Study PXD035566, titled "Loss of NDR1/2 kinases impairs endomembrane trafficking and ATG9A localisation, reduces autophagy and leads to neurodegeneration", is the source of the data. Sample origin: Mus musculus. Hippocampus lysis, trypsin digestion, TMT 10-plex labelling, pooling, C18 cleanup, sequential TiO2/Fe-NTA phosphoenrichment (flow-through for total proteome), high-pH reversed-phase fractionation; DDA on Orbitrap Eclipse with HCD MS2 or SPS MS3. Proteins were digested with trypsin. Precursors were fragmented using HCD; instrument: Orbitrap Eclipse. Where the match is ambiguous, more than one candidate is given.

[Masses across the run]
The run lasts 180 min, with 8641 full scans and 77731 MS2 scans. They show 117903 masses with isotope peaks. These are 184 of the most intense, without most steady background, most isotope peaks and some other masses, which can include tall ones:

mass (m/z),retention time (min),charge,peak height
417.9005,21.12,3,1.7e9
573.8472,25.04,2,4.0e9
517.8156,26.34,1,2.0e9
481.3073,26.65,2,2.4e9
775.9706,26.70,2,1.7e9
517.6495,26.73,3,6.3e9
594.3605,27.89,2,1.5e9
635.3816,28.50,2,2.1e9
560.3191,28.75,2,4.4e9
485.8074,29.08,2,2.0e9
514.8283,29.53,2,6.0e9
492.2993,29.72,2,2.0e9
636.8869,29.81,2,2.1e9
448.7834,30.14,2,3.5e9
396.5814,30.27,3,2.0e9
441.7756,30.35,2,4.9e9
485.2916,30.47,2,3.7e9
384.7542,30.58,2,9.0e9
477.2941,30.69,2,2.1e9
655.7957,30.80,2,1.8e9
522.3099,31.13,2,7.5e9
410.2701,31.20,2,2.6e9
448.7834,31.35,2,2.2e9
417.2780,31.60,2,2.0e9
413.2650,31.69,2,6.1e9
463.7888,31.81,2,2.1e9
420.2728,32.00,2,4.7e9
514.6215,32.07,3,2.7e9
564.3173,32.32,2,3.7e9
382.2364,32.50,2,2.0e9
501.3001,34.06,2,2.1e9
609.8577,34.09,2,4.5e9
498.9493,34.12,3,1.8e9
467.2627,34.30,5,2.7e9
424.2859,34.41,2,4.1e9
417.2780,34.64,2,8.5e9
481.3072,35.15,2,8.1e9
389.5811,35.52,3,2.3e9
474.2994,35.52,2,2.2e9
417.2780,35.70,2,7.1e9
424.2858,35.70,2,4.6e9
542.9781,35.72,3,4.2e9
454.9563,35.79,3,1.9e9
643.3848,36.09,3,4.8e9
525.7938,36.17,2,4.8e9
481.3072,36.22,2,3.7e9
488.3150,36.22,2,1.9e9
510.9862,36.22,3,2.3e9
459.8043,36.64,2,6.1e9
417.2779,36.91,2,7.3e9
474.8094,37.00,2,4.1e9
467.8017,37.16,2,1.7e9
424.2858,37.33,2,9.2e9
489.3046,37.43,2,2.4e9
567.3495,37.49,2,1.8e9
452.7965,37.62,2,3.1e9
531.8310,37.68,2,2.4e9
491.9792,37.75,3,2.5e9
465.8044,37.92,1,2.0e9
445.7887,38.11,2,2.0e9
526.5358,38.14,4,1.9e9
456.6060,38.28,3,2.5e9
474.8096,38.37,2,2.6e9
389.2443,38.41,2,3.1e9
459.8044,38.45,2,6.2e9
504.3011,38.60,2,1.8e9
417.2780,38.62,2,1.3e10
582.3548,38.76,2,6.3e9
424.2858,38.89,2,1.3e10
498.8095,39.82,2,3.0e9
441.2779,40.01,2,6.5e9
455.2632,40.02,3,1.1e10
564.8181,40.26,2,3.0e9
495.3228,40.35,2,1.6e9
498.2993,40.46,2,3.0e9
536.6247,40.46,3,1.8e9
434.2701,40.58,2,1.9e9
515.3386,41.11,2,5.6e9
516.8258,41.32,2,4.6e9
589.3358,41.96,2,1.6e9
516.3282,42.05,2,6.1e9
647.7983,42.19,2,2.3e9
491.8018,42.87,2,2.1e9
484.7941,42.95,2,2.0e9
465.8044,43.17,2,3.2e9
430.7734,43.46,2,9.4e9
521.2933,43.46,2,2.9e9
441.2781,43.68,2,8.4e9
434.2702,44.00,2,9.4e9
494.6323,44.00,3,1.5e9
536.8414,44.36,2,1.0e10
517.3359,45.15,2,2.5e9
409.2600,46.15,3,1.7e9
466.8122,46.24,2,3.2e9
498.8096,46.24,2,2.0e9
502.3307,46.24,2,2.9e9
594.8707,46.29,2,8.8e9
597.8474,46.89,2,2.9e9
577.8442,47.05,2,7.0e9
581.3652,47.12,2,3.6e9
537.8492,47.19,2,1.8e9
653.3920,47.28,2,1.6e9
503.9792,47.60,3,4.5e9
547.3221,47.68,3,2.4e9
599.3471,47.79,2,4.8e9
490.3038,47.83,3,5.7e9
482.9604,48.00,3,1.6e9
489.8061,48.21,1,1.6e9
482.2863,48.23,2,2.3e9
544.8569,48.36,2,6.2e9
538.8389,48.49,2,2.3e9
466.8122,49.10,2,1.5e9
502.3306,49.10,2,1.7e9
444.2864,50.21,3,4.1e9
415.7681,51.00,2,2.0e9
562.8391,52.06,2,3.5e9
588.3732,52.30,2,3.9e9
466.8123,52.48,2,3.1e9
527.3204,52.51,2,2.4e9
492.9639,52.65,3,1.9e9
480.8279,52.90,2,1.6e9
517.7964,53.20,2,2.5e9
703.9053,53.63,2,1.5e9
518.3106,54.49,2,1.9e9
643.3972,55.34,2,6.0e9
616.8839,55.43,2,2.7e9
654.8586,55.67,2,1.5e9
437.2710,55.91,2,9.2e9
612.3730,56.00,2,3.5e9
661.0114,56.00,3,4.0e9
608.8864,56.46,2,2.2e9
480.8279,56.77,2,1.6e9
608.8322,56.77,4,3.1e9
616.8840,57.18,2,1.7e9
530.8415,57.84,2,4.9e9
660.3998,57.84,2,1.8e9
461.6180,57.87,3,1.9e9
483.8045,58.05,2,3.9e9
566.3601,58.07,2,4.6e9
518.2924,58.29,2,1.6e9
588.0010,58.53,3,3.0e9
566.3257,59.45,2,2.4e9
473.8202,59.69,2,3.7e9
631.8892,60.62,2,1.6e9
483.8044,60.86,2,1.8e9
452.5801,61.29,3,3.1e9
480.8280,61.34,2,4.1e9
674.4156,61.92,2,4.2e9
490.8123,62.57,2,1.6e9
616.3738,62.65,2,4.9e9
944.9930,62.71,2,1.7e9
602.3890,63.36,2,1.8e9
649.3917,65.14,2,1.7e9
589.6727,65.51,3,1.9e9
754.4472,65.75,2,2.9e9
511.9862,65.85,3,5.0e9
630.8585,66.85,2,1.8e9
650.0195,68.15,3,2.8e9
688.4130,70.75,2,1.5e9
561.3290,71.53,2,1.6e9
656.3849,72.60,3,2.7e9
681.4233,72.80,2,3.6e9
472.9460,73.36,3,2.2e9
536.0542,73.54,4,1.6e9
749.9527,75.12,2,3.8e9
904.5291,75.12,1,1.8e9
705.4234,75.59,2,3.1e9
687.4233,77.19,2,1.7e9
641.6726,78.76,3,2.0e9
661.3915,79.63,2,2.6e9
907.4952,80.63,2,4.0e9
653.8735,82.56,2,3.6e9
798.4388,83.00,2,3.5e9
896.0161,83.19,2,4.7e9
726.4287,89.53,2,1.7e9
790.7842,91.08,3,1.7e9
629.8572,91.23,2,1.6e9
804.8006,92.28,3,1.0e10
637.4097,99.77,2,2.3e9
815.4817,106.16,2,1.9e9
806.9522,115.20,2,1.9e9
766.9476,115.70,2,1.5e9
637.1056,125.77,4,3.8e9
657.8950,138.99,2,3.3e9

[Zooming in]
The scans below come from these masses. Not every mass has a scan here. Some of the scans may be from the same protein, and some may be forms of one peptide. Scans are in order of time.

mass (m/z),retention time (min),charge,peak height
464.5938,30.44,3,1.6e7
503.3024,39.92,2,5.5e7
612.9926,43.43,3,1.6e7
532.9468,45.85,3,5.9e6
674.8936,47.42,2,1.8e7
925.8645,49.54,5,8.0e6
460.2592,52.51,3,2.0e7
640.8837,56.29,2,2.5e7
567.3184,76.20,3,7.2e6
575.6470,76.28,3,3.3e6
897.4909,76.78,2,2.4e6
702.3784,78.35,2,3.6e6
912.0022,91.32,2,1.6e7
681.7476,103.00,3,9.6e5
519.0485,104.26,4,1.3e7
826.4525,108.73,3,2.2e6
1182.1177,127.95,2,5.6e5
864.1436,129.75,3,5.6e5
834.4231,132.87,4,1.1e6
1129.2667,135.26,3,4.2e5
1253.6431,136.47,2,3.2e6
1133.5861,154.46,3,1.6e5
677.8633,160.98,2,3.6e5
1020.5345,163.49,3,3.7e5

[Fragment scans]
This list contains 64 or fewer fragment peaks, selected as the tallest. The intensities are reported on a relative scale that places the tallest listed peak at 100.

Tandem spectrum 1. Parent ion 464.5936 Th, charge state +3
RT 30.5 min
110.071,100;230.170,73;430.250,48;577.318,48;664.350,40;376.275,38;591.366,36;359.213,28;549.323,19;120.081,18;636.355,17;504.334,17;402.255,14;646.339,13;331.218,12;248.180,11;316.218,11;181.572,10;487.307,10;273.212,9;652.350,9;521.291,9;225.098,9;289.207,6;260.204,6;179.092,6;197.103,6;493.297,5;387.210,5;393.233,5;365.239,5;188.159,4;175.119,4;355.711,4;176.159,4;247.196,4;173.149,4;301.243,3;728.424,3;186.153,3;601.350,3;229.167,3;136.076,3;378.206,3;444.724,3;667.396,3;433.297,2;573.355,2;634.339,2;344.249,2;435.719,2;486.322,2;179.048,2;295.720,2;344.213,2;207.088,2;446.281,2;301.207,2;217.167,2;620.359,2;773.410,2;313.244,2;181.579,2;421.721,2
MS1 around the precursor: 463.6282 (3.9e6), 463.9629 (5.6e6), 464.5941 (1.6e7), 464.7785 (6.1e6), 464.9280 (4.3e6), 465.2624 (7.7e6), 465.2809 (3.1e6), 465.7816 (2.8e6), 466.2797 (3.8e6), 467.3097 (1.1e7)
Suggested sequence: [TMT6plex]-EAFSHSQK[TMT6plex]
ID confidence: 99%
Protein: Trafficking protein particle complex 8 (Trappc8, A0A286YCX6)
Labelled peaks: 110.071 imm(H), 120.081 imm(F), 197.103 SH-CO internal, 207.088 SH-H2O internal, 225.098 SH internal, 230.170 tag ion, 331.218 a_1+, 355.711 y_4-H2O++, 359.213 b_1+, 376.275 y_1+, 402.255 a_2+, 430.250 b_2+, 435.719 b_6-H2O++, 444.724 b_6++, 486.322 y_2-H2O+, 487.307 y_2-NH3+, 504.334 y_2+, 549.323 a_3+, 573.355 y_3-H2O+, 577.318 b_3+, 591.366 y_3+, 636.355 a_4+, 646.339 b_4-H2O+, 664.350 b_4+, 728.424 y_4+

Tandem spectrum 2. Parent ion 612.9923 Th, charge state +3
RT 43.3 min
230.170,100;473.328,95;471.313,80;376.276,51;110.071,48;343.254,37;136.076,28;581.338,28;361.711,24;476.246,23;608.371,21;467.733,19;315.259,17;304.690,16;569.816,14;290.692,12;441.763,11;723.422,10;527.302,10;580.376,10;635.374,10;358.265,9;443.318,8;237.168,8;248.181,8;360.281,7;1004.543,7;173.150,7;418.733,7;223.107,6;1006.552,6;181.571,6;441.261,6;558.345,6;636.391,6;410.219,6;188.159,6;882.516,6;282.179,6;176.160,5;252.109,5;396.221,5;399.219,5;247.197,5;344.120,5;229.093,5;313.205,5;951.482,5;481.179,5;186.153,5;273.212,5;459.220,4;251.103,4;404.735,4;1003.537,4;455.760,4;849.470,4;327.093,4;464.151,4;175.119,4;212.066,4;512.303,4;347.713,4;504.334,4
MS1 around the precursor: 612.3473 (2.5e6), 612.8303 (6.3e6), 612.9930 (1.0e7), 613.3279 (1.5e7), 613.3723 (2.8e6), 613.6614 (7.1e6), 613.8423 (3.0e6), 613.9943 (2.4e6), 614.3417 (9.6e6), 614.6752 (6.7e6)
Suggested sequence: [TMT6plex]-IQHNNDYSYPK[TMT6plex]
ID confidence: 99%
Protein: Trafficking protein particle complex 8 (Trappc8, A0A286YCX6)
Labelled peaks: 110.071 imm(H), 136.076 imm(Y), 223.107 YS-CO internal, 229.093 NN internal, 230.170 tag ion, 237.168 y_2++, 251.103 YS internal, 252.109 HN internal, 304.690 b_3++, 315.259 a_1+, 343.254 b_1+, 344.120 NND internal, 358.265 y_1-H2O+, 361.711 b_4++, 376.276 y_1+, 410.219 b_5-NH3++, 418.733 b_5++, 443.318 a_2+, 467.733 b_6-NH3++, 471.313 b_2+, 473.328 y_2+, 476.246 b_6++, 481.179 HNND internal, 580.376 a_3+, 608.371 b_3+, 636.391 y_3+, 723.422 y_4+, 951.482 b_6+

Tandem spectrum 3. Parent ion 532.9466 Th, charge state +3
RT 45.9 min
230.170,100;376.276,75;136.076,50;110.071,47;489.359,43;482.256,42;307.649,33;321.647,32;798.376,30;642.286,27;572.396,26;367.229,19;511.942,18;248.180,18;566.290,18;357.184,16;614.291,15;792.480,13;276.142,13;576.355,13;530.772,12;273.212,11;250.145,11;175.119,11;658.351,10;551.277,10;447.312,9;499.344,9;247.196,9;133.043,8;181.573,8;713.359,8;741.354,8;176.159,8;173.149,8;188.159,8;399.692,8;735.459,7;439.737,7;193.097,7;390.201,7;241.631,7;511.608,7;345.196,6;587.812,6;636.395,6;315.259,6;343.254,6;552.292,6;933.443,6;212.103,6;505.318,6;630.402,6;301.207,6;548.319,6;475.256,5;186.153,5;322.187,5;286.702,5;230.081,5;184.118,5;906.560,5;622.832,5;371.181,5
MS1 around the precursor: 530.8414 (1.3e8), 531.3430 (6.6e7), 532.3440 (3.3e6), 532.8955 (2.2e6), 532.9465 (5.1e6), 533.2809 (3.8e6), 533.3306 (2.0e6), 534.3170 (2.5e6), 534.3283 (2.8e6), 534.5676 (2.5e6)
Suggested sequence: [TMT6plex]-HDC[Carbamidomethyl]VGYM[Oxidation]LK[TMT6plex]
ID confidence: 99%
Protein: Ubiquitin carboxyl-terminal hydrolase 11 (Usp11, Q99K46)
Labelled peaks: 110.071 imm(H), 133.043 imm(C(cam)), 136.076 imm(Y), 184.118 b_1++, 230.170 tag ion, 241.631 b_2++, 321.647 b_3++, 367.229 b_1+, 371.181 b_4++, 376.276 y_1+, 399.692 b_5++, 482.256 b_2+, 489.359 y_2+, 572.396 y_3-CH4SO+, 614.291 a_3+, 636.395 y_3+, 642.286 b_3+, 713.359 a_4+, 735.459 y_4-CH4SO+, 741.354 b_4+, 792.480 y_5-CH4SO+, 798.376 b_5+

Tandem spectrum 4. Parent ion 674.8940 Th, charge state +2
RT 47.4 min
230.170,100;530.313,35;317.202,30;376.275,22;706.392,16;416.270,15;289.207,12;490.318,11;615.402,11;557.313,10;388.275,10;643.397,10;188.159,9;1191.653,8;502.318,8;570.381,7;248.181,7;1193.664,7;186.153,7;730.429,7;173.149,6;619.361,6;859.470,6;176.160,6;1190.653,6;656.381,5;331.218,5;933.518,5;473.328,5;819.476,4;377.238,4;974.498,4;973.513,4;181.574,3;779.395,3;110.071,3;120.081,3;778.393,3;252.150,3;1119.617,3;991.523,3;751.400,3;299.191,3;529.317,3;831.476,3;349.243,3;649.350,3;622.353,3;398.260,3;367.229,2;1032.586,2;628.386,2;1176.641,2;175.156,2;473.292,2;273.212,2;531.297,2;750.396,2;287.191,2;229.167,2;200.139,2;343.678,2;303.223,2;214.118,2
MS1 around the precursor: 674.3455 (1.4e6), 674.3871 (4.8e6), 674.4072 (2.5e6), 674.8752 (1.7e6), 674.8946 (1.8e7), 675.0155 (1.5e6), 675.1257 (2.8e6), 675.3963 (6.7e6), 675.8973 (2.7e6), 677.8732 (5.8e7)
Suggested sequence: [TMT6plex]-SVNISENK[TMT6plex]
ID confidence: 99%
Protein: Trafficking protein particle complex 8 (Trappc8, A0A286YCX6)
Labelled peaks: 214.118 VN internal, 230.170 tag ion, 289.207 a_1+, 317.202 b_1+, 376.275 y_1+, 388.275 a_2+, 398.260 b_2-H2O+, 416.270 b_2+, 473.292 y_2-NH3+, 490.318 y_2+, 502.318 a_3+, 530.313 b_3+, 615.402 a_4+, 619.361 y_3+, 643.397 b_4+, 706.392 y_4+, 730.429 b_5+, 819.476 y_5+, 831.476 a_6+, 859.470 b_6+, 933.518 y_6+, 973.513 b_7+, 1032.586 y_7+

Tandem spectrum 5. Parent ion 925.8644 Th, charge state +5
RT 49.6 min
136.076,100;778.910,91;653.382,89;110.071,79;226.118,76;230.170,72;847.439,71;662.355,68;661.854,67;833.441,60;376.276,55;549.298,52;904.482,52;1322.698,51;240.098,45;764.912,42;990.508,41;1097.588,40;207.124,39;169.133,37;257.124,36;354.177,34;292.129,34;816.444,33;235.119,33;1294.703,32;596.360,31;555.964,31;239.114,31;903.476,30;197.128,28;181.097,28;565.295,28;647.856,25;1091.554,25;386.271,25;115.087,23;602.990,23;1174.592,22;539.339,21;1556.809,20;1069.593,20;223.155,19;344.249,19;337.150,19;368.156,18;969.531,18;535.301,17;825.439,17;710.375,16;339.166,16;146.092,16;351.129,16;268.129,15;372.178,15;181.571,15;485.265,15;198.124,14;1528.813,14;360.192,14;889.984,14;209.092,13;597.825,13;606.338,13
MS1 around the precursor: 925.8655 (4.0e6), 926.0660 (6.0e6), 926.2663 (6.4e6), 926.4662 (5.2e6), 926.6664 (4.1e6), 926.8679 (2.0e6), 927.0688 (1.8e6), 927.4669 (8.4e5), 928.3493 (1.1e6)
Suggested sequence: [TMT6plex]-RPTEQQQPQPHHIPTSAPVYQQPQQQQM[Oxidation]TSSYGGYK[TMT6plex]
ID confidence: 90%
Protein: LIM and SH3 domain protein 1 (Lasp1, Q61792)
Labelled peaks: 110.071 imm(H), 136.076 imm(Y), 169.133 PV-CO internal, 197.128 PV internal, 198.124 QP-CO internal, 207.124 PH-CO internal, 226.118 QP internal, 230.170 tag ion, 235.119 PH internal, 257.124 QQ internal, 292.129 YQ internal, 354.177 QQP internal, 360.192 PVY internal, 372.178 PHH internal, 376.276 y_1+, 386.271 b_1+, 485.265 b_6++, 539.339 y_2+, 549.298 b_7++, 565.295 b_12+++, 596.360 y_3+, 597.825 b_8++, 602.990 b_13+++, 653.382 y_4+, 661.854 b_9++, 662.355 b_9++ 13C, 710.375 b_10++, 778.910 b_11++, 816.444 y_5+, 847.439 b_12++, 903.476 y_6+, 969.531 b_6+, 990.508 y_7+, 1069.593 a_7+, 1091.554 y_8+, 1097.588 b_7+, 1174.592 y_9-CH4SO+, 1294.703 a_9+, 1322.698 b_9+, 1528.813 a_11+, 1556.809 b_11+

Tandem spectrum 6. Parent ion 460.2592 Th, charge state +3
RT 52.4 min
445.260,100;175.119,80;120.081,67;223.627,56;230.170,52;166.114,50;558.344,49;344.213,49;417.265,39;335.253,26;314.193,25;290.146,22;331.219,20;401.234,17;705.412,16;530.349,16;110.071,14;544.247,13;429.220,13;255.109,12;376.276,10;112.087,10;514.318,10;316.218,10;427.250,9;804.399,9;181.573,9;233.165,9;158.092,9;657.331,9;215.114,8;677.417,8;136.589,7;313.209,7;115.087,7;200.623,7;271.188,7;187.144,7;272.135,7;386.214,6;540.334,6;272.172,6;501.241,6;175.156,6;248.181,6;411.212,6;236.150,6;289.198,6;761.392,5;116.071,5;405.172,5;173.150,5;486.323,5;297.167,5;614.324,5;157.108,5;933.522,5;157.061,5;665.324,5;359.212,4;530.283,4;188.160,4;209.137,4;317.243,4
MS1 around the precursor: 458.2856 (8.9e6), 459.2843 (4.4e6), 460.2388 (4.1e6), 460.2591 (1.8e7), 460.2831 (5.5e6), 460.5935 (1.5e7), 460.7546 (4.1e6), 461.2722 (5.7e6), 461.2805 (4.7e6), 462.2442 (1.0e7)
Suggested sequence: [TMT6plex]-NTLFIDDRR
ID confidence: 99%
Protein: Acid ceramidase (Asah1, Q9WV54)
Labelled peaks: 112.087 imm(R-NH3), 120.081 imm(F), 157.108 y_1-H2O+, 158.092 y_1-NH3+, 166.114 y_2++, 175.119 y_1+, 215.114 y_3-NH3++, 223.627 y_3++, 230.170 tag ion, 272.135 y_4-H2O++, 313.209 y_2-H2O+, 314.193 y_2-NH3+, 316.218 a_1+, 331.219 y_2+, 344.213 b_1+, 411.212 y_6++, 417.265 a_2+, 427.250 b_2-H2O+, 429.220 y_3-NH3+, 445.260 b_2+, 530.349 a_3+, 540.334 b_3-H2O+, 544.247 y_4-NH3+, 558.344 b_3+, 657.331 y_5-NH3+, 677.417 a_4+, 705.412 b_4+, 804.399 y_6-NH3+, 933.522 b_6+

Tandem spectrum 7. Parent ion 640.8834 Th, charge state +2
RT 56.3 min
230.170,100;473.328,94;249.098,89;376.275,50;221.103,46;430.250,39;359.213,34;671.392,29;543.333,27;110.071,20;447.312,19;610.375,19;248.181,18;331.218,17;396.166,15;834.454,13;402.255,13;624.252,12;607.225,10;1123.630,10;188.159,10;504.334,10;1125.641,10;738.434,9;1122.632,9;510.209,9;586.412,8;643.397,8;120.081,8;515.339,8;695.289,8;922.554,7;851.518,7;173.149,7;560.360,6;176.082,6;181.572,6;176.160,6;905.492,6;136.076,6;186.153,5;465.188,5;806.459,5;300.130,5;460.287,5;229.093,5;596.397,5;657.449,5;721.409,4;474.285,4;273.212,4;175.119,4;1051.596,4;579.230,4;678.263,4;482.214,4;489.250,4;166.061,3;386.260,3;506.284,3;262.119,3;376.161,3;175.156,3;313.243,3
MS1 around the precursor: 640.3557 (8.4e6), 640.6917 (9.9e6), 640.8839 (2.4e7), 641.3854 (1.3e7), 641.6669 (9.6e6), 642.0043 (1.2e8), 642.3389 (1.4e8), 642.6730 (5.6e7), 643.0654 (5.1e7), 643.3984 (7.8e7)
Suggested sequence: [TMT6plex]-EALQYAK[TMT6plex]
ID confidence: 99%
Protein: E3 ubiquitin-protein ligase RMND5A (Rmnd5a, Q80YQ8)
Labelled peaks: 136.076 imm(Y), 230.170 tag ion, 331.218 a_1+, 359.213 b_1+, 376.275 y_1+, 402.255 a_2+, 430.250 b_2+, 447.312 y_2+, 515.339 a_3+, 543.333 b_3+, 610.375 y_3+, 643.397 a_4+, 671.392 b_4+, 721.409 y_4-NH3+, 738.434 y_4+, 806.459 a_5+, 834.454 b_5+, 851.518 y_5+, 905.492 b_6+, 922.554 y_6+

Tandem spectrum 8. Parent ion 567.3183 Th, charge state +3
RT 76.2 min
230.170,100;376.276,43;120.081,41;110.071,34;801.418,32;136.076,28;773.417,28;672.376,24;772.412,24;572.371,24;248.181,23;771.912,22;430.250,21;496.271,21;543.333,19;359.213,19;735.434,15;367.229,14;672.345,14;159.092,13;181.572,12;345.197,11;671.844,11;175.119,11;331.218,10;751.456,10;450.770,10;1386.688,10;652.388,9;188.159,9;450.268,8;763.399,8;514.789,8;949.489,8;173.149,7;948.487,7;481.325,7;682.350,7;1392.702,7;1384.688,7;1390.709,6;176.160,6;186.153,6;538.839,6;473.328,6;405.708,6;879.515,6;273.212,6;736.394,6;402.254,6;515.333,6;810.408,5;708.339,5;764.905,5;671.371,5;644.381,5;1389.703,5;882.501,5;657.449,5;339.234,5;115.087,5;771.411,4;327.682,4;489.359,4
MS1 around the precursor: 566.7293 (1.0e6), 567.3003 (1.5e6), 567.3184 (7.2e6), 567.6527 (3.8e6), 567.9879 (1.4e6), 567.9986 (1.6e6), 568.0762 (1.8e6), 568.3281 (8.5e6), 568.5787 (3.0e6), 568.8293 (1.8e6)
Suggested sequence: [TMT6plex]-EALEEFYGRK[TMT6plex]
ID confidence: 99%
Protein: Diphthine methyl ester synthase (Dph5, Q9CWQ0)
Labelled peaks: 120.081 imm(F), 136.076 imm(Y), 230.170 tag ion, 331.218 a_1+, 359.213 b_1+, 376.276 y_1+, 402.254 a_2+, 430.250 b_2+, 450.268 y_5++, 514.789 y_6++, 543.333 b_3+, 572.371 y_3-NH3+, 644.381 a_4+, 671.371 y_9++, 672.376 b_4+, 735.434 y_4-NH3+, 801.418 b_5+, 882.501 y_5-NH3+, 948.487 b_6+, 949.489 b_6+ 13C

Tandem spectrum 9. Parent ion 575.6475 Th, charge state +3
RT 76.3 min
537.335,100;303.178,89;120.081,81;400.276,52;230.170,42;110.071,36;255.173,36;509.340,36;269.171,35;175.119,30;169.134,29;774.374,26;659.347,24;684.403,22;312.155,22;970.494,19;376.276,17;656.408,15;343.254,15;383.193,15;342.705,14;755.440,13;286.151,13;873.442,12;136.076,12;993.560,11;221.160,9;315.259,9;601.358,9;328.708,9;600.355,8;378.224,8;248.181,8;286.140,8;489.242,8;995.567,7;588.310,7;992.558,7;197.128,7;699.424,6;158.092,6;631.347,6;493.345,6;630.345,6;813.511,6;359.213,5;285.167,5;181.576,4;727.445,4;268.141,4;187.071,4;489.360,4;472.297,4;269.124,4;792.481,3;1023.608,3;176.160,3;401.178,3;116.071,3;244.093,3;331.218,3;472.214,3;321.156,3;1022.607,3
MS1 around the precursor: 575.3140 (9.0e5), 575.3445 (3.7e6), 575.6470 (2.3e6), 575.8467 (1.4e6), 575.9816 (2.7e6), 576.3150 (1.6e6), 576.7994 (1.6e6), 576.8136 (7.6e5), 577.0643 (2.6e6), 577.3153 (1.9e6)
Suggested sequence: [TMT6plex]-LGHFAPVDAVADQR
ID confidence: 99%
Protein: Ribosomal oxygenase 1 (Riox1, Q9JJF3)
Labelled peaks: 110.071 imm(H), 120.081 imm(F), 158.092 y_1-NH3+, 169.134 PV-CO internal, 175.119 y_1+, 187.071 DA internal, 197.128 PV internal, 230.170 tag ion, 244.093 DQ internal, 269.171 b_3++, 285.167 y_2-H2O+, 286.140 VDA internal, 286.151 y_2-NH3+, 303.178 y_2+, 312.155 PVD internal, 315.259 a_1+, 342.705 b_4++, 343.254 b_1+, 378.224 b_5++, 383.193 APVD internal, 400.276 b_2+, 401.178 y_3-NH3+, 472.214 y_4-NH3+, 489.242 y_4+, 509.340 a_3+, 537.335 b_3+, 588.310 y_5+, 656.408 a_4+, 659.347 y_6+, 684.403 b_4+, 727.445 a_5+, 755.440 b_5+, 774.374 y_7+, 873.442 y_8+, 970.494 y_9+

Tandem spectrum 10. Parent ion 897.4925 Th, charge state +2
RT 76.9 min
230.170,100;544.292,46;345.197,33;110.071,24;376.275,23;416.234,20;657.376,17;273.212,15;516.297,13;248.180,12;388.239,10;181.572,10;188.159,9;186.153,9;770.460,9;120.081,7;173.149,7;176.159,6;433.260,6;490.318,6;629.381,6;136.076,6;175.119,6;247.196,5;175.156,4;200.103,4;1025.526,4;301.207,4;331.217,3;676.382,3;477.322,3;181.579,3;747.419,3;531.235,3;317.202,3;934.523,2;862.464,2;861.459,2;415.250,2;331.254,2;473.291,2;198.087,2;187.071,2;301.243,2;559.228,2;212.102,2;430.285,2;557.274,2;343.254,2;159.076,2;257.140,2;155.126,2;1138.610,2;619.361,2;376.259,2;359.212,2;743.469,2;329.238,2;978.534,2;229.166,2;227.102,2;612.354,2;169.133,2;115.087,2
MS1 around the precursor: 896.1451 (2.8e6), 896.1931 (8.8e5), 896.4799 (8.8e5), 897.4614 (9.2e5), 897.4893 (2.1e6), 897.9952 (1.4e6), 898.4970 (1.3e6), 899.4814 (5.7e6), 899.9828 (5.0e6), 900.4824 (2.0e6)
Suggested sequence: [TMT6plex]-DAQILYNAGENK[TMT6plex]
ID confidence: 99%
Protein: Annexin A3 (Anxa3, O35639)
Labelled peaks: 136.076 imm(Y), 230.170 tag ion, 317.202 a_1+, 345.197 b_1+, 376.275 y_1+, 388.239 a_2+, 416.234 b_2+, 473.291 y_2-NH3+, 490.318 y_2+, 516.297 a_3+, 544.292 b_3+, 619.361 y_3+, 629.381 a_4+, 657.376 b_4+, 676.382 y_4+, 747.419 y_5+, 770.460 b_5+, 861.459 y_6+, 862.464 y_6+ 13C

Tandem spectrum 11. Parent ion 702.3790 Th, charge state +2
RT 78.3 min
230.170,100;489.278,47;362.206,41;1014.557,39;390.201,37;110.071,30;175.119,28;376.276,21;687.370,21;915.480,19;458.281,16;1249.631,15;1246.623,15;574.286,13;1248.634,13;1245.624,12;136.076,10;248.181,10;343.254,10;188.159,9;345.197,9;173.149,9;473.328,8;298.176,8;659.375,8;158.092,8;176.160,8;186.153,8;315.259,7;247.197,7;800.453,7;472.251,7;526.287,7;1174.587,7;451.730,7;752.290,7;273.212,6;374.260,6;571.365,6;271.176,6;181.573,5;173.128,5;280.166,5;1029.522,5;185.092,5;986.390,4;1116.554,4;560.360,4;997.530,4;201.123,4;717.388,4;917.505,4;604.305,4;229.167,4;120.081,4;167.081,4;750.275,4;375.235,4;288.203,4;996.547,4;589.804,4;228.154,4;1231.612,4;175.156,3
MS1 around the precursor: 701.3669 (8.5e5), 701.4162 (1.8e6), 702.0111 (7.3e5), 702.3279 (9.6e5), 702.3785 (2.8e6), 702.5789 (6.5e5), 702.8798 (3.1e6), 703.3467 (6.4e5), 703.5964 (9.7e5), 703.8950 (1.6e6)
Suggested sequence: [TMT6plex]-C[Carbamidomethyl]PSLLDNSLR
ID confidence: 99%
Protein: Ubiquitin carboxyl-terminal hydrolase 11 (Usp11, Q99K46)
Labelled peaks: 158.092 y_1-NH3+, 167.081 PS-H2O internal, 173.128 SL-CO internal, 175.119 y_1+, 185.092 PS internal, 201.123 SL internal, 230.170 tag ion, 271.176 y_2-NH3+, 280.166 PSL-H2O internal, 288.203 y_2+, 298.176 PSL internal, 362.206 a_1+, 375.235 y_3+, 390.201 b_1+, 472.251 y_4-NH3+, 489.278 y_4+, 526.287 PSLLD internal, 574.286 b_3+, 604.305 y_5+, 659.375 a_4+, 687.370 b_4+, 717.388 y_6+, 800.453 b_5+, 915.480 b_6+, 917.505 y_8+, 996.547 y_9-H2O+, 997.530 y_9-NH3+, 1014.557 y_9+, 1029.522 b_7+, 1116.554 b_8+

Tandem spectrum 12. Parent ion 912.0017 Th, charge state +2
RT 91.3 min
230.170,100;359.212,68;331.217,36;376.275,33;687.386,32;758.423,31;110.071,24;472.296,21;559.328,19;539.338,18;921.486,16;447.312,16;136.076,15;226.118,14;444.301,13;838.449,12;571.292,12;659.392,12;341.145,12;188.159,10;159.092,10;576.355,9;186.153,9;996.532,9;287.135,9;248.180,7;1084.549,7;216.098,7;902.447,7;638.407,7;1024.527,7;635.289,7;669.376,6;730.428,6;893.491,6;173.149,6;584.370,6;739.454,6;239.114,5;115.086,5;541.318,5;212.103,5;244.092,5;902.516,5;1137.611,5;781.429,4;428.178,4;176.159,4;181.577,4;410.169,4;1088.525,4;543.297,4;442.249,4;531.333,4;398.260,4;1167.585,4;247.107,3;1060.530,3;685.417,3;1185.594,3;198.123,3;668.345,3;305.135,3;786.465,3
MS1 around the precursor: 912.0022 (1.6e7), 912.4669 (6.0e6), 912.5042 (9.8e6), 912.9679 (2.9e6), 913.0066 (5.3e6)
Suggested sequence: [TMT6plex]-EISQAYYTVYK[TMT6plex]
ID confidence: 99%
Protein: Annexin A3 (Anxa3, O35639)
Labelled peaks: 136.076 imm(Y), 216.098 SQ internal, 230.170 tag ion, 287.135 SQA internal, 331.217 a_1+, 359.212 b_1+, 376.275 y_1+, 410.169 YYT-H2O internal, 428.178 YYT internal, 444.301 a_2+, 472.296 b_2+, 531.333 a_3+, 539.338 y_2+, 541.318 b_3-H2O+, 559.328 b_3+, 638.407 y_3+, 659.392 a_4+, 669.376 b_4-H2O+, 687.386 b_4+, 730.428 a_5+, 739.454 y_4+, 758.423 b_5+, 893.491 a_6+, 902.516 y_5+, 921.486 b_6+, 1084.549 b_7+, 1167.585 b_8-H2O+, 1185.594 b_8+

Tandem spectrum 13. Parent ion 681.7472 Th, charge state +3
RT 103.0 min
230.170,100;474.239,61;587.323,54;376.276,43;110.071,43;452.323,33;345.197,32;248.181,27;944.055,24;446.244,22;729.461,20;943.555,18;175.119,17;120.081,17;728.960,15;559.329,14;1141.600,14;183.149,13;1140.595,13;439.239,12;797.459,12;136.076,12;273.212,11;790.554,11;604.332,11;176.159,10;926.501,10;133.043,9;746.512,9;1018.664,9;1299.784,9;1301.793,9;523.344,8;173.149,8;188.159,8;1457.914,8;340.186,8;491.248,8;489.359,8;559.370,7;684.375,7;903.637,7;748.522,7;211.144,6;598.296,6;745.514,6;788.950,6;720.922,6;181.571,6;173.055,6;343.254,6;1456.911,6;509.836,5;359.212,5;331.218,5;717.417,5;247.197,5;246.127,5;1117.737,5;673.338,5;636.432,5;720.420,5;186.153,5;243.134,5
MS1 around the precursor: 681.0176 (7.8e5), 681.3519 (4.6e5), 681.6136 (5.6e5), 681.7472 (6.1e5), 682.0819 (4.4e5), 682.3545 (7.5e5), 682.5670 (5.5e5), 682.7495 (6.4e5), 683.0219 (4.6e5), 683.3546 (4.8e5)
Suggested sequence: [TMT6plex]-DELPIEVDLGK[TMT6plex]K[TMT6plex]
ID confidence: 99%
Protein: E3 ubiquitin-protein ligase RMND5A (Rmnd5a, Q80YQ8)
Labelled peaks: 183.149 LP-CO internal, 211.144 LP internal, 230.170 tag ion, 243.134 EL internal, 340.186 ELP internal, 345.197 b_1+, 376.276 y_1+, 446.244 a_2+, 452.323 y_4++, 474.239 b_2+, 509.836 y_5++, 559.329 a_3+, 559.370 y_6++, 587.323 b_3+, 684.375 b_4+, 728.960 y_9++, 729.461 y_9++ 13C, 790.554 y_3+, 797.459 b_5+, 903.637 y_4+, 926.501 b_6+, 1018.664 y_5+, 1117.737 y_6+, 1140.595 b_8+, 1141.600 b_8+ 13C, 1456.911 y_9+, 1457.914 y_9+ 13C

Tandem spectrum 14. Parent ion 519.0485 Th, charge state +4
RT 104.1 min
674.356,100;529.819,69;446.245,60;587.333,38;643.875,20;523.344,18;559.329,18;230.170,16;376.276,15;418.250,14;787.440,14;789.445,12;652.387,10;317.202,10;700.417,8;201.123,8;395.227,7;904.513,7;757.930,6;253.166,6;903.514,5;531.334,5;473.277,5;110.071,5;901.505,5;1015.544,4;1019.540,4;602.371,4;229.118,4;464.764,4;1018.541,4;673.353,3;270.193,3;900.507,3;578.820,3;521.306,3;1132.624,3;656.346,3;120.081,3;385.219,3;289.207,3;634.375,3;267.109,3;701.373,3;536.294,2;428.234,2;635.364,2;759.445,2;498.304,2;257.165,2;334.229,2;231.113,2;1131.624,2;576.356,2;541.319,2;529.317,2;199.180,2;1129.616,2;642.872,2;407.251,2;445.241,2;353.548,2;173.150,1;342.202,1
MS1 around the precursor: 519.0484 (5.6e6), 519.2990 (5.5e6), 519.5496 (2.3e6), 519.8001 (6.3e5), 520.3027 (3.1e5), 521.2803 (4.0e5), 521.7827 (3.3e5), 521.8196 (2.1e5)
Suggested sequence: [TMT6plex]-SEIDLLDIRHEFK[TMT6plex]
ID confidence: 99%
Protein: Annexin A3 (Anxa3, O35639)
Labelled peaks: 110.071 imm(H), 120.081 imm(F), 201.123 ID-CO internal, 229.118 ID internal, 230.170 tag ion, 267.109 HE internal, 270.193 IR internal, 289.207 a_1+, 317.202 b_1+, 342.202 IDL internal, 353.548 y_6+++, 376.276 y_1+, 385.219 DIR internal, 395.227 y_4++, 407.251 IRH internal, 418.250 a_2+, 428.234 b_2-H2O+, 446.245 b_2+, 464.764 y_5-NH3++, 473.277 y_5++, 498.304 LDIR internal, 521.306 y_6-NH3++, 523.344 y_2+, 529.819 y_6++, 531.334 a_3+, 536.294 IRHE internal, 541.319 b_3-H2O+, 559.329 b_3+, 578.820 y_7-NH3++, 587.333 y_7++, 634.375 y_3-H2O+, 635.364 y_3-NH3+, 642.872 b_9++, 643.875 y_8++, 652.387 y_3+, 656.346 b_4-H2O+, 674.356 b_4+, 700.417 y_9++, 757.930 y_10++, 759.445 a_5+, 787.440 b_5+, 789.445 y_4+, 1015.544 b_7+

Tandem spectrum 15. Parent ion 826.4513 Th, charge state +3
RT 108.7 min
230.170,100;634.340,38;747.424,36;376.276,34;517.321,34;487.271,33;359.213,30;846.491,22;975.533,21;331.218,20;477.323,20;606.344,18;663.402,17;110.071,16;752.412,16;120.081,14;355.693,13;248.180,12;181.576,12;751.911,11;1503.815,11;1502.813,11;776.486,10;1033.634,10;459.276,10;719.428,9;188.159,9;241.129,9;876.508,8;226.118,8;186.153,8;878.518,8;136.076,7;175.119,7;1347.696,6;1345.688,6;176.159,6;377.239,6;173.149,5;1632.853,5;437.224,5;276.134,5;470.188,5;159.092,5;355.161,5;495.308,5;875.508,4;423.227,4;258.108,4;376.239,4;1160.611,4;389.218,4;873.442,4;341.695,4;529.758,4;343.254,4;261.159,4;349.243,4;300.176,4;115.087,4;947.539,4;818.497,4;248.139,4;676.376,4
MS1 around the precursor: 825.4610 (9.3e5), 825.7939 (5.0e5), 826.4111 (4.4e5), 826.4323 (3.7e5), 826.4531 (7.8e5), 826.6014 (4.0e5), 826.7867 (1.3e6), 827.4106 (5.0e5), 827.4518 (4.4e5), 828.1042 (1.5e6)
Suggested sequence: [TMT6plex]-EQFLVEPQEDTRLWTK[TMT6plex]
ID confidence: 99%
Protein: Ubiquitin carboxyl-terminal hydrolase 11 (Usp11, Q99K46)
Labelled peaks: 120.081 imm(F), 159.092 imm(W), 226.118 PQ internal, 230.170 tag ion, 248.139 QF-CO internal, 258.108 QE internal, 261.159 FL internal, 276.134 QF internal, 331.218 a_1+, 355.161 EPQ internal, 359.213 b_1+, 376.276 y_1+, 389.218 QFL internal, 459.276 a_2+, 470.188 PQED internal, 477.323 y_2+, 487.271 b_2+, 517.321 y_6++, 606.344 a_3+, 634.340 b_3+, 663.402 y_3+, 719.428 a_4+, 747.424 b_4+, 751.911 y_10++, 752.412 y_10++ 13C, 776.486 y_4+, 818.497 a_5+, 846.491 b_5+, 947.539 a_6+, 975.533 b_6+, 1033.634 y_6+, 1502.813 y_10+, 1503.815 y_10+ 13C

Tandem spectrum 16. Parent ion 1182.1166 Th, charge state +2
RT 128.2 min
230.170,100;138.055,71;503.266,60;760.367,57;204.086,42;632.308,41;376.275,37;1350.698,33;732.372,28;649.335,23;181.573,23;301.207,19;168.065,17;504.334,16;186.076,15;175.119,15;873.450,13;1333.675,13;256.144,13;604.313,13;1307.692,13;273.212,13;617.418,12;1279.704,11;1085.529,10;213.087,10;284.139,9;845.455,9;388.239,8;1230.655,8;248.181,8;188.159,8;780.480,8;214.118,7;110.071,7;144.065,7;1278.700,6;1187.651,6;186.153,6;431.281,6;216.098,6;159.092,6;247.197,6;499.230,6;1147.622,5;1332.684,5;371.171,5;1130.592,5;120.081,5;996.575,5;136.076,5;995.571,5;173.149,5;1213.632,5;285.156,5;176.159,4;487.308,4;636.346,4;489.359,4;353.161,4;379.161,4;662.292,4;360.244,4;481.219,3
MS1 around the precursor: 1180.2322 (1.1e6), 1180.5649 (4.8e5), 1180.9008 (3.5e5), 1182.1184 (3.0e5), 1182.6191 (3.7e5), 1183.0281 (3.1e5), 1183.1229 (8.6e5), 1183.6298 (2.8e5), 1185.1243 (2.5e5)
Suggested sequence: [TMT6plex]-ASDEQIPDPWSQYLQK[TMT6plex]
ID confidence: 99%
Protein: Trafficking protein particle complex 8 (Trappc8, A0A286YCX6)
Labelled peaks: 136.076 imm(Y), 159.092 imm(W), 230.170 tag ion, 273.212 a_1+, 301.207 b_1+, 353.161 PWS-H2O internal, 360.244 a_2+, 371.171 PWS internal, 376.275 y_1+, 379.161 SQY internal, 388.239 b_2+, 487.308 y_2-NH3+, 499.230 PWSQ internal, 503.266 b_3+, 504.334 y_2+, 604.313 a_4+, 617.418 y_3+, 632.308 b_4+, 662.292 PWSQY internal, 732.372 a_5+, 760.367 b_5+, 780.480 y_4+, 845.455 a_6+, 873.450 b_6+, 995.571 y_6+, 996.575 y_6+ 13C, 1085.529 b_8+, 1278.700 y_8+

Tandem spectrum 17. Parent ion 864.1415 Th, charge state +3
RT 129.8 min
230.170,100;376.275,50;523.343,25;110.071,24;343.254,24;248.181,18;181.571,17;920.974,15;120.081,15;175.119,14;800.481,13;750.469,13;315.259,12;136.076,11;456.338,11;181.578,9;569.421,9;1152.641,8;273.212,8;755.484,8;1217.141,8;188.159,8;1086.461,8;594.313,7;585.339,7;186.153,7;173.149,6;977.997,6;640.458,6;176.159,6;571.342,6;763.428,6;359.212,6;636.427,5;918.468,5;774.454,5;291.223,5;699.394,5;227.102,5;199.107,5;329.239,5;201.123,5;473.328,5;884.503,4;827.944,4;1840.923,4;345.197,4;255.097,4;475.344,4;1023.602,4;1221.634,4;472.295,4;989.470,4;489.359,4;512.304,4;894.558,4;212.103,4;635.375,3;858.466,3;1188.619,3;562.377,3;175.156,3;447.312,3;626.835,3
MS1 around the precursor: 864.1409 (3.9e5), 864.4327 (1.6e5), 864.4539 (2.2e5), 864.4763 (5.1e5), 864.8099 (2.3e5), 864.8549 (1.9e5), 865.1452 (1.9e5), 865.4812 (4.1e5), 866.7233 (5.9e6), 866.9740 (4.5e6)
Suggested sequence: [TMT6plex]-LILADREEVEQEADNIFK[TMT6plex]
ID confidence: 99%
Protein: Diphthine methyl ester synthase (Dph5, Q9CWQ0)
Labelled peaks: 120.081 imm(F), 230.170 tag ion, 315.259 a_1+, 343.254 b_1+, 376.275 y_1+, 456.338 b_2+, 512.304 b_7-NH3++, 523.343 y_2+, 569.421 b_3+, 585.339 b_8++, 636.427 y_3+, 640.458 b_4+, 699.394 b_10++, 750.469 y_4+, 755.484 b_5+, 763.428 b_11++, 827.944 b_12++, 858.466 p-NH3+++, 894.558 b_6-NH3+, 918.468 y_13++, 920.974 b_14++, 977.997 b_15++, 1023.602 b_7-NH3+, 1152.641 b_8-NH3+

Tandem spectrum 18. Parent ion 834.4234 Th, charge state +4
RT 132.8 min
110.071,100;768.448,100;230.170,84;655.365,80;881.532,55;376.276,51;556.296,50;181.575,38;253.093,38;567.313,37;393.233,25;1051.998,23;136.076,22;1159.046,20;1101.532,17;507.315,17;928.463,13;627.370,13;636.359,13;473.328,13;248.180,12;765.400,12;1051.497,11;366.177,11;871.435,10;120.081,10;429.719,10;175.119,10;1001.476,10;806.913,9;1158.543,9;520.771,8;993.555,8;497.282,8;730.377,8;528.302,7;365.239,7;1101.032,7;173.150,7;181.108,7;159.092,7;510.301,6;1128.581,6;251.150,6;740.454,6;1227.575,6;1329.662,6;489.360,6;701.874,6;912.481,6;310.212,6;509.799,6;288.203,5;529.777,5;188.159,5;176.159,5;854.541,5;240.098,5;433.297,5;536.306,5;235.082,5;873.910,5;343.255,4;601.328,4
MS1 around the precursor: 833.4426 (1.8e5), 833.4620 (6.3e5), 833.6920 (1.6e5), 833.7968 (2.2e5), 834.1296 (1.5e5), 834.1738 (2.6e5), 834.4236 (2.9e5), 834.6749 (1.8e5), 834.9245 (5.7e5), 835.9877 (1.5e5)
Suggested sequence: [TMT6plex]-YYVLLHDVTSGDEQRAESIYEEMK[TMT6plex] picked at isotope +1
ID confidence: 99%
Protein: Trafficking protein particle complex 8 (Trappc8, A0A286YCX6)
Labelled peaks: 110.071 imm(H), 136.076 imm(Y), 230.170 tag ion, 251.150 LH internal, 253.093 HD internal, 365.239 a_1+, 366.177 LHD internal, 376.276 y_1+, 393.233 b_1+, 507.315 y_2+, 509.799 b_6++, 510.301 b_6++ 13C, 528.302 a_2+, 556.296 b_2+, 567.313 b_7++, 627.370 a_3+, 636.359 y_3+, 655.365 b_3+, 701.874 b_10-H2O++, 740.454 a_4+, 765.400 y_4+, 768.448 b_4+, 806.913 y_11++, 871.435 y_12++, 881.532 b_5+, 928.463 y_5+, 1051.497 y_16++, 1051.998 y_16++ 13C, 1101.032 y_17++, 1101.532 y_17++ 13C, 1128.581 y_7+, 1158.543 y_18++, 1159.046 y_18++ 13C

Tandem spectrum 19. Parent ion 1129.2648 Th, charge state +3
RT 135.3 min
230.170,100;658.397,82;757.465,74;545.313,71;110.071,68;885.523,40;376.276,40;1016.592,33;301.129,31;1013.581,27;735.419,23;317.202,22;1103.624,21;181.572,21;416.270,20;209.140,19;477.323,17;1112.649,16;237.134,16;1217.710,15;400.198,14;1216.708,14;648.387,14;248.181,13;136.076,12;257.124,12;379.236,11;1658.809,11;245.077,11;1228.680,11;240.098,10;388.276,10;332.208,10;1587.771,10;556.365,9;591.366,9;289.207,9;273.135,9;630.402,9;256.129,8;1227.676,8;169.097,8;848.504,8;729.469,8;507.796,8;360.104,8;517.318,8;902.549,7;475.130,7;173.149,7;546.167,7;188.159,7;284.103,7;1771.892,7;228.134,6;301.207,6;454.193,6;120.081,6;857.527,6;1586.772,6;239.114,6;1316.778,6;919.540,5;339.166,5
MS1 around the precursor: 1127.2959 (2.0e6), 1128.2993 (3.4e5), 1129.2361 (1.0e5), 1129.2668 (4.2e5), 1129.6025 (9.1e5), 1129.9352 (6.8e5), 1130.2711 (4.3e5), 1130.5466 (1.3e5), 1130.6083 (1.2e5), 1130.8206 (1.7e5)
Suggested sequence: [TMT6plex]-SVELVQQVDEDDAIYHVISPALSGNTK[TMT6plex]
ID confidence: 99%
Protein: Acyl-coenzyme A thioesterase 11 (Acot11, Q8VHQ9)
Labelled peaks: 110.071 imm(H), 136.076 imm(Y), 169.097 PA internal, 209.140 HV-CO internal, 228.134 VQ internal, 230.170 tag ion, 237.134 HV internal, 245.077 DE internal, 256.129 SPA internal, 257.124 QQ internal, 273.135 YH-CO internal, 289.207 a_1+, 301.129 YH internal, 317.202 b_1+, 360.104 DED internal, 376.276 y_1+, 388.276 a_2+, 400.198 YHV internal, 416.270 b_2+, 475.130 DEDD internal, 477.323 y_2+, 517.318 a_3+, 545.313 b_3+, 591.366 y_3+, 630.402 a_4+, 648.387 y_4+, 658.397 b_4+, 729.469 a_5+, 735.419 y_5+, 757.465 b_5+, 848.504 y_6+, 857.527 a_6+, 885.523 b_6+, 919.540 y_7+, 1013.581 b_7+, 1016.592 y_8+, 1103.624 y_9+, 1112.649 b_8+, 1216.708 y_10+, 1217.710 y_10+ 13C, 1227.676 b_9+, 1228.680 b_9+ 13C, 1586.772 b_12+, 1587.771 b_12+ 13C

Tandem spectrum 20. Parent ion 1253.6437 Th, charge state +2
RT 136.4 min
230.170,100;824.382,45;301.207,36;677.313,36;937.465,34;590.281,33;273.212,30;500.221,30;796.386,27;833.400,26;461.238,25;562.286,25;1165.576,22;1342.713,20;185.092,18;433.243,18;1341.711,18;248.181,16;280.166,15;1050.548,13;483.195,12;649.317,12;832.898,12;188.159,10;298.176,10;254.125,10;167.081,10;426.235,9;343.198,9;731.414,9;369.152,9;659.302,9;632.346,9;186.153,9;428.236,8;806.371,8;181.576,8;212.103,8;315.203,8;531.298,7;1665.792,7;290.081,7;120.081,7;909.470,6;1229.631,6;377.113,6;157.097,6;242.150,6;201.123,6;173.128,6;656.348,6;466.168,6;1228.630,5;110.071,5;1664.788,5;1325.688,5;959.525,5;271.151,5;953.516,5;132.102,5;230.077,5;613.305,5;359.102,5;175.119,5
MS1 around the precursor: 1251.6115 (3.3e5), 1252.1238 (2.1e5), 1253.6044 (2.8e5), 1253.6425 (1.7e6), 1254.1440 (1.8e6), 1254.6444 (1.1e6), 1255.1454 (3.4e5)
Suggested sequence: [TMT6plex]-AC[Carbamidomethyl]ESFLLDNRNDLAPSLQTL
ID confidence: 99%
Protein: Acyl-coenzyme A thioesterase 11 (Acot11, Q8VHQ9)
Labelled peaks: 120.081 imm(F), 132.102 y_1+, 157.097 PS-CO internal, 167.081 PS-H2O internal, 173.128 SL-CO internal, 185.092 PS internal, 201.123 SL internal, 230.077 DN internal, 230.170 tag ion, 242.150 LQ internal, 271.151 NR internal, 273.212 a_1+, 280.166 PSL-H2O internal, 290.081 C[Carbamidomethyl]E internal, 298.176 PSL internal, 301.207 b_1+, 343.198 y_3-H2O+, 359.102 C[Carbamidomethyl]ES-H2O internal, 377.113 C[Carbamidomethyl]ES internal, 426.235 PSLQ internal, 433.243 a_2+, 461.238 b_2+, 500.221 DNRN internal, 562.286 a_3+, 590.281 b_3+, 649.317 a_4+, 659.302 b_4-H2O+, 677.313 b_4+, 796.386 a_5+, 806.371 b_5-H2O+, 824.382 b_5+, 832.898 b_12++, 909.470 a_6+, 937.465 b_6+, 1050.548 b_7+, 1165.576 b_8+, 1341.711 y_12+, 1342.713 y_12+ 13C, 1664.788 b_12+, 1665.792 b_12+ 13C

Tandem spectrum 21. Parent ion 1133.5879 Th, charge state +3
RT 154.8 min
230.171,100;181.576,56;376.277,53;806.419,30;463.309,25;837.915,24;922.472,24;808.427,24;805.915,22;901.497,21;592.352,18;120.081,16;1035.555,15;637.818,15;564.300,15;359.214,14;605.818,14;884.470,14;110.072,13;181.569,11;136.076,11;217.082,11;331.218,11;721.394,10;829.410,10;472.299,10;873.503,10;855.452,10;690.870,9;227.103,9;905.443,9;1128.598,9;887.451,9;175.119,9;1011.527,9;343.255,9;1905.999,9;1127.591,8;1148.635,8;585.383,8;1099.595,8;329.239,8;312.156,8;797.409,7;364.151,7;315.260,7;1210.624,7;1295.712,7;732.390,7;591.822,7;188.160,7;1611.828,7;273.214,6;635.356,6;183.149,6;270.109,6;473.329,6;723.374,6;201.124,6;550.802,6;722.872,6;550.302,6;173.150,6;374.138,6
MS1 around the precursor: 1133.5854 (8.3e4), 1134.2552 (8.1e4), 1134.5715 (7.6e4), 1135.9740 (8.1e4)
Suggested sequence: [TMT6plex]-ERVTGEPEM[Oxidation]IGTEVISEFLINSEESK[TMT6plex] picked at isotope +1
ID confidence: 99%
Protein: Trafficking protein particle complex 8 (Trappc8, A0A286YCX6)
Labelled peaks: 120.081 imm(F), 201.124 VT internal, 217.082 SE internal, 227.103 EP internal, 230.171 tag ion, 331.218 a_1+, 359.214 b_1+, 364.151 SEF internal, 374.138 PEM[Oxidation] internal, 376.277 y_1+, 463.309 y_2+, 564.300 b_8++, 592.352 y_3+, 637.818 b_9++, 721.394 y_4+, 722.872 b_11++, 723.374 b_11++ 13C, 808.427 y_5+, 829.410 b_13-NH3++, 837.915 b_13++, 873.503 a_6+, 884.470 b_6-NH3+, 887.451 b_14++, 901.497 b_6+, 905.443 y_6-NH3+, 922.472 y_6+, 1035.555 y_7+, 1099.595 a_8+, 1127.591 b_8+, 1128.598 b_8+ 13C, 1148.635 y_8+, 1210.624 b_9-CH4SO+, 1295.712 y_9+

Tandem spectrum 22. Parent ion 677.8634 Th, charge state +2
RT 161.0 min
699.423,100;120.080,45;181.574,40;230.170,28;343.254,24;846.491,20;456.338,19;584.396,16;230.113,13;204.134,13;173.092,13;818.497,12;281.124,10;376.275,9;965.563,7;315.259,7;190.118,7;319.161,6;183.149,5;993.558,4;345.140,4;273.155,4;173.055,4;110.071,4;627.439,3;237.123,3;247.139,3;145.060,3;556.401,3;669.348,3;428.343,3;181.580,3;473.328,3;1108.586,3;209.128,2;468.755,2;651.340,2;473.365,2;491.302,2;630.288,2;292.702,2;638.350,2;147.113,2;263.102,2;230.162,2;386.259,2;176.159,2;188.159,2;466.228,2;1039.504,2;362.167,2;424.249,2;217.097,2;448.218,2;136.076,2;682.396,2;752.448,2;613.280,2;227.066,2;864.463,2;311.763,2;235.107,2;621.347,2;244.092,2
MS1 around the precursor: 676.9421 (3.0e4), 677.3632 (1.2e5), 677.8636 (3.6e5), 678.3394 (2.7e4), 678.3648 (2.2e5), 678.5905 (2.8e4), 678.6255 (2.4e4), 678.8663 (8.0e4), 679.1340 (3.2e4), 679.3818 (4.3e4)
Suggested sequence: none found

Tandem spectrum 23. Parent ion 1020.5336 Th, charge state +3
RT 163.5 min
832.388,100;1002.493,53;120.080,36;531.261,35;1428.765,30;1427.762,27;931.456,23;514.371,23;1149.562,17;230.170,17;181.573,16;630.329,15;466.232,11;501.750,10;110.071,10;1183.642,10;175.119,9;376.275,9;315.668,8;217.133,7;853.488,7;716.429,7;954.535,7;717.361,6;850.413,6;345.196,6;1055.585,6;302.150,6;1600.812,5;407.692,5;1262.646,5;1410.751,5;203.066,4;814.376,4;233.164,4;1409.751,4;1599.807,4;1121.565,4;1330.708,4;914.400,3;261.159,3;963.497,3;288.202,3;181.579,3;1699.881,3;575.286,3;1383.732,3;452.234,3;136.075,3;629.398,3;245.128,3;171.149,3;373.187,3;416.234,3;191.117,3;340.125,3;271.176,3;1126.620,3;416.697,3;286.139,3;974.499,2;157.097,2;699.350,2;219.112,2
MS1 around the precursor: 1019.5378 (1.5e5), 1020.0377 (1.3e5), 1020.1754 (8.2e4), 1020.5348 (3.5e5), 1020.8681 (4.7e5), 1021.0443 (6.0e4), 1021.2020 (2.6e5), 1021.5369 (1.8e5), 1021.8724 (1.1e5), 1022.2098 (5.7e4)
Suggested sequence: [TMT6plex]-DADVSDVAFLVVGDPFGATTHSDLILR
ID confidence: 99%
Protein: Diphthine methyl ester synthase (Dph5, Q9CWQ0)
Labelled peaks: 110.071 imm(H), 120.080 imm(F), 157.097 VG internal, 175.119 y_1+, 191.117 AF-CO internal, 203.066 SD internal, 217.133 PF-CO internal, 219.112 AF internal, 230.170 tag ion, 233.164 FL-CO internal, 245.128 PF internal, 261.159 FL internal, 271.176 y_2-NH3+, 286.139 ADV internal, 288.202 y_2+, 302.150 PFG internal, 340.125 HSD internal, 345.196 b_1+, 373.187 PFGA internal, 416.234 b_2+, 514.371 y_4+, 531.261 b_3+, 575.286 PFGATT internal, 629.398 y_5+, 630.329 b_4+, 699.350 b_5-H2O+, 716.429 y_6+, 717.361 b_5+, 814.376 b_6-H2O+, 832.388 b_6+, 853.488 y_7+, 931.456 b_7+, 954.535 y_8+, 974.499 a_8+, 1002.493 b_8+, 1055.585 y_9+, 1121.565 a_9+, 1126.620 y_10+, 1149.562 b_9+, 1183.642 y_11+, 1262.646 b_10+, 1330.708 y_12+, 1409.751 y_13-H2O+, 1410.751 y_13-H2O+ 13C, 1427.762 y_13+, 1428.765 y_13+ 13C, 1599.807 y_15+, 1600.812 y_15+ 13C

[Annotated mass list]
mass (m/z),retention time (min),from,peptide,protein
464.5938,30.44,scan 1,[TMT6plex]-EAFSHSQK[TMT6plex],Trappc8
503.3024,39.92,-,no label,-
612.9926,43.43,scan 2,[TMT6plex]-IQHNNDYSYPK[TMT6plex],Trappc8
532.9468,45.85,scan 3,[TMT6plex]-HDC[Carbamidomethyl]VGYM[Oxidation]LK[TMT6plex],Usp11
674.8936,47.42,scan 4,[TMT6plex]-SVNISENK[TMT6plex],Trappc8
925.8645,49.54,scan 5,[TMT6plex]-RPTEQQQPQPHHIPTSAPVYQQPQQQQM[Oxidation]TSSYGGYK[TMT6plex],Lasp1
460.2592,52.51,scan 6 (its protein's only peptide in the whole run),[TMT6plex]-NTLFIDDRR,Asah1 (rests on one peptide)
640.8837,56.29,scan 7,[TMT6plex]-EALQYAK[TMT6plex],Rmnd5a
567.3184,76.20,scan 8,[TMT6plex]-EALEEFYGRK[TMT6plex],Dph5
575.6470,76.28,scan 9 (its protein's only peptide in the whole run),[TMT6plex]-LGHFAPVDAVADQR,Riox1 (rests on one peptide)
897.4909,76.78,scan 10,[TMT6plex]-DAQILYNAGENK[TMT6plex],Anxa3
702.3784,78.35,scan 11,[TMT6plex]-C[Carbamidomethyl]PSLLDNSLR,Usp11
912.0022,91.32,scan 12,[TMT6plex]-EISQAYYTVYK[TMT6plex],Anxa3
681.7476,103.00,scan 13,[TMT6plex]-DELPIEVDLGK[TMT6plex]K[TMT6plex],Rmnd5a
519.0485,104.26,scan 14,[TMT6plex]-SEIDLLDIRHEFK[TMT6plex],Anxa3
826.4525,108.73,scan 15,[TMT6plex]-EQFLVEPQEDTRLWTK[TMT6plex],Usp11
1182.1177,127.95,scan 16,[TMT6plex]-ASDEQIPDPWSQYLQK[TMT6plex],Trappc8
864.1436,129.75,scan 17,[TMT6plex]-LILADREEVEQEADNIFK[TMT6plex],Dph5
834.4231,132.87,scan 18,[TMT6plex]-YYVLLHDVTSGDEQRAESIYEEMK[TMT6plex] picked at isotope +1,Trappc8
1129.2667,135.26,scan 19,[TMT6plex]-SVELVQQVDEDDAIYHVISPALSGNTK[TMT6plex],Acot11
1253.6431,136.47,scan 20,[TMT6plex]-AC[Carbamidomethyl]ESFLLDNRNDLAPSLQTL,Acot11
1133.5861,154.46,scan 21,[TMT6plex]-ERVTGEPEM[Oxidation]IGTEVISEFLINSEESK[TMT6plex] picked at isotope +1,Trappc8
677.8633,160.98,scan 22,no label,-
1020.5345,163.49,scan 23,[TMT6plex]-DADVSDVAFLVVGDPFGATTHSDLILR,Dph5

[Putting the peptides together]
- Scans 1, 2, 4, 16, 18 and 21: 6 peptides of Trafficking protein particle complex 8 (Trappc8, A0A286YCX6). These scans cover residues 173-183, 192-215, 236-251, 795-820, 1137-1144 and 1273-1280 of its 1437 residues.
- Scans 3, 11 and 15: 3 peptides of Ubiquitin carboxyl-terminal hydrolase 11 (Usp11, Q99K46). These scans cover residues 179-194, 653-662 and 726-734 of its 921 residues.
- Scans 7 and 13: 2 peptides of E3 ubiquitin-protein ligase RMND5A (Rmnd5a, Q80YQ8). These scans cover residues 212-218 and 316-327 of its 391 residues.
- Scans 8, 17 and 23: 3 peptides of Diphthine methyl ester synthase (Dph5, Q9CWQ0). These scans cover residues 43-97 of its 281 residues.
- Scans 10, 12 and 14: 3 peptides of Annexin A3 (Anxa3, O35639). These scans cover residues 127-137, 178-189 and 280-292 of its 323 residues.
- Scans 19 and 20: 2 peptides of Acyl-coenzyme A thioesterase 11 (Acot11, Q8VHQ9). These scans cover residues 458-484 and 575-594 of its 594 residues.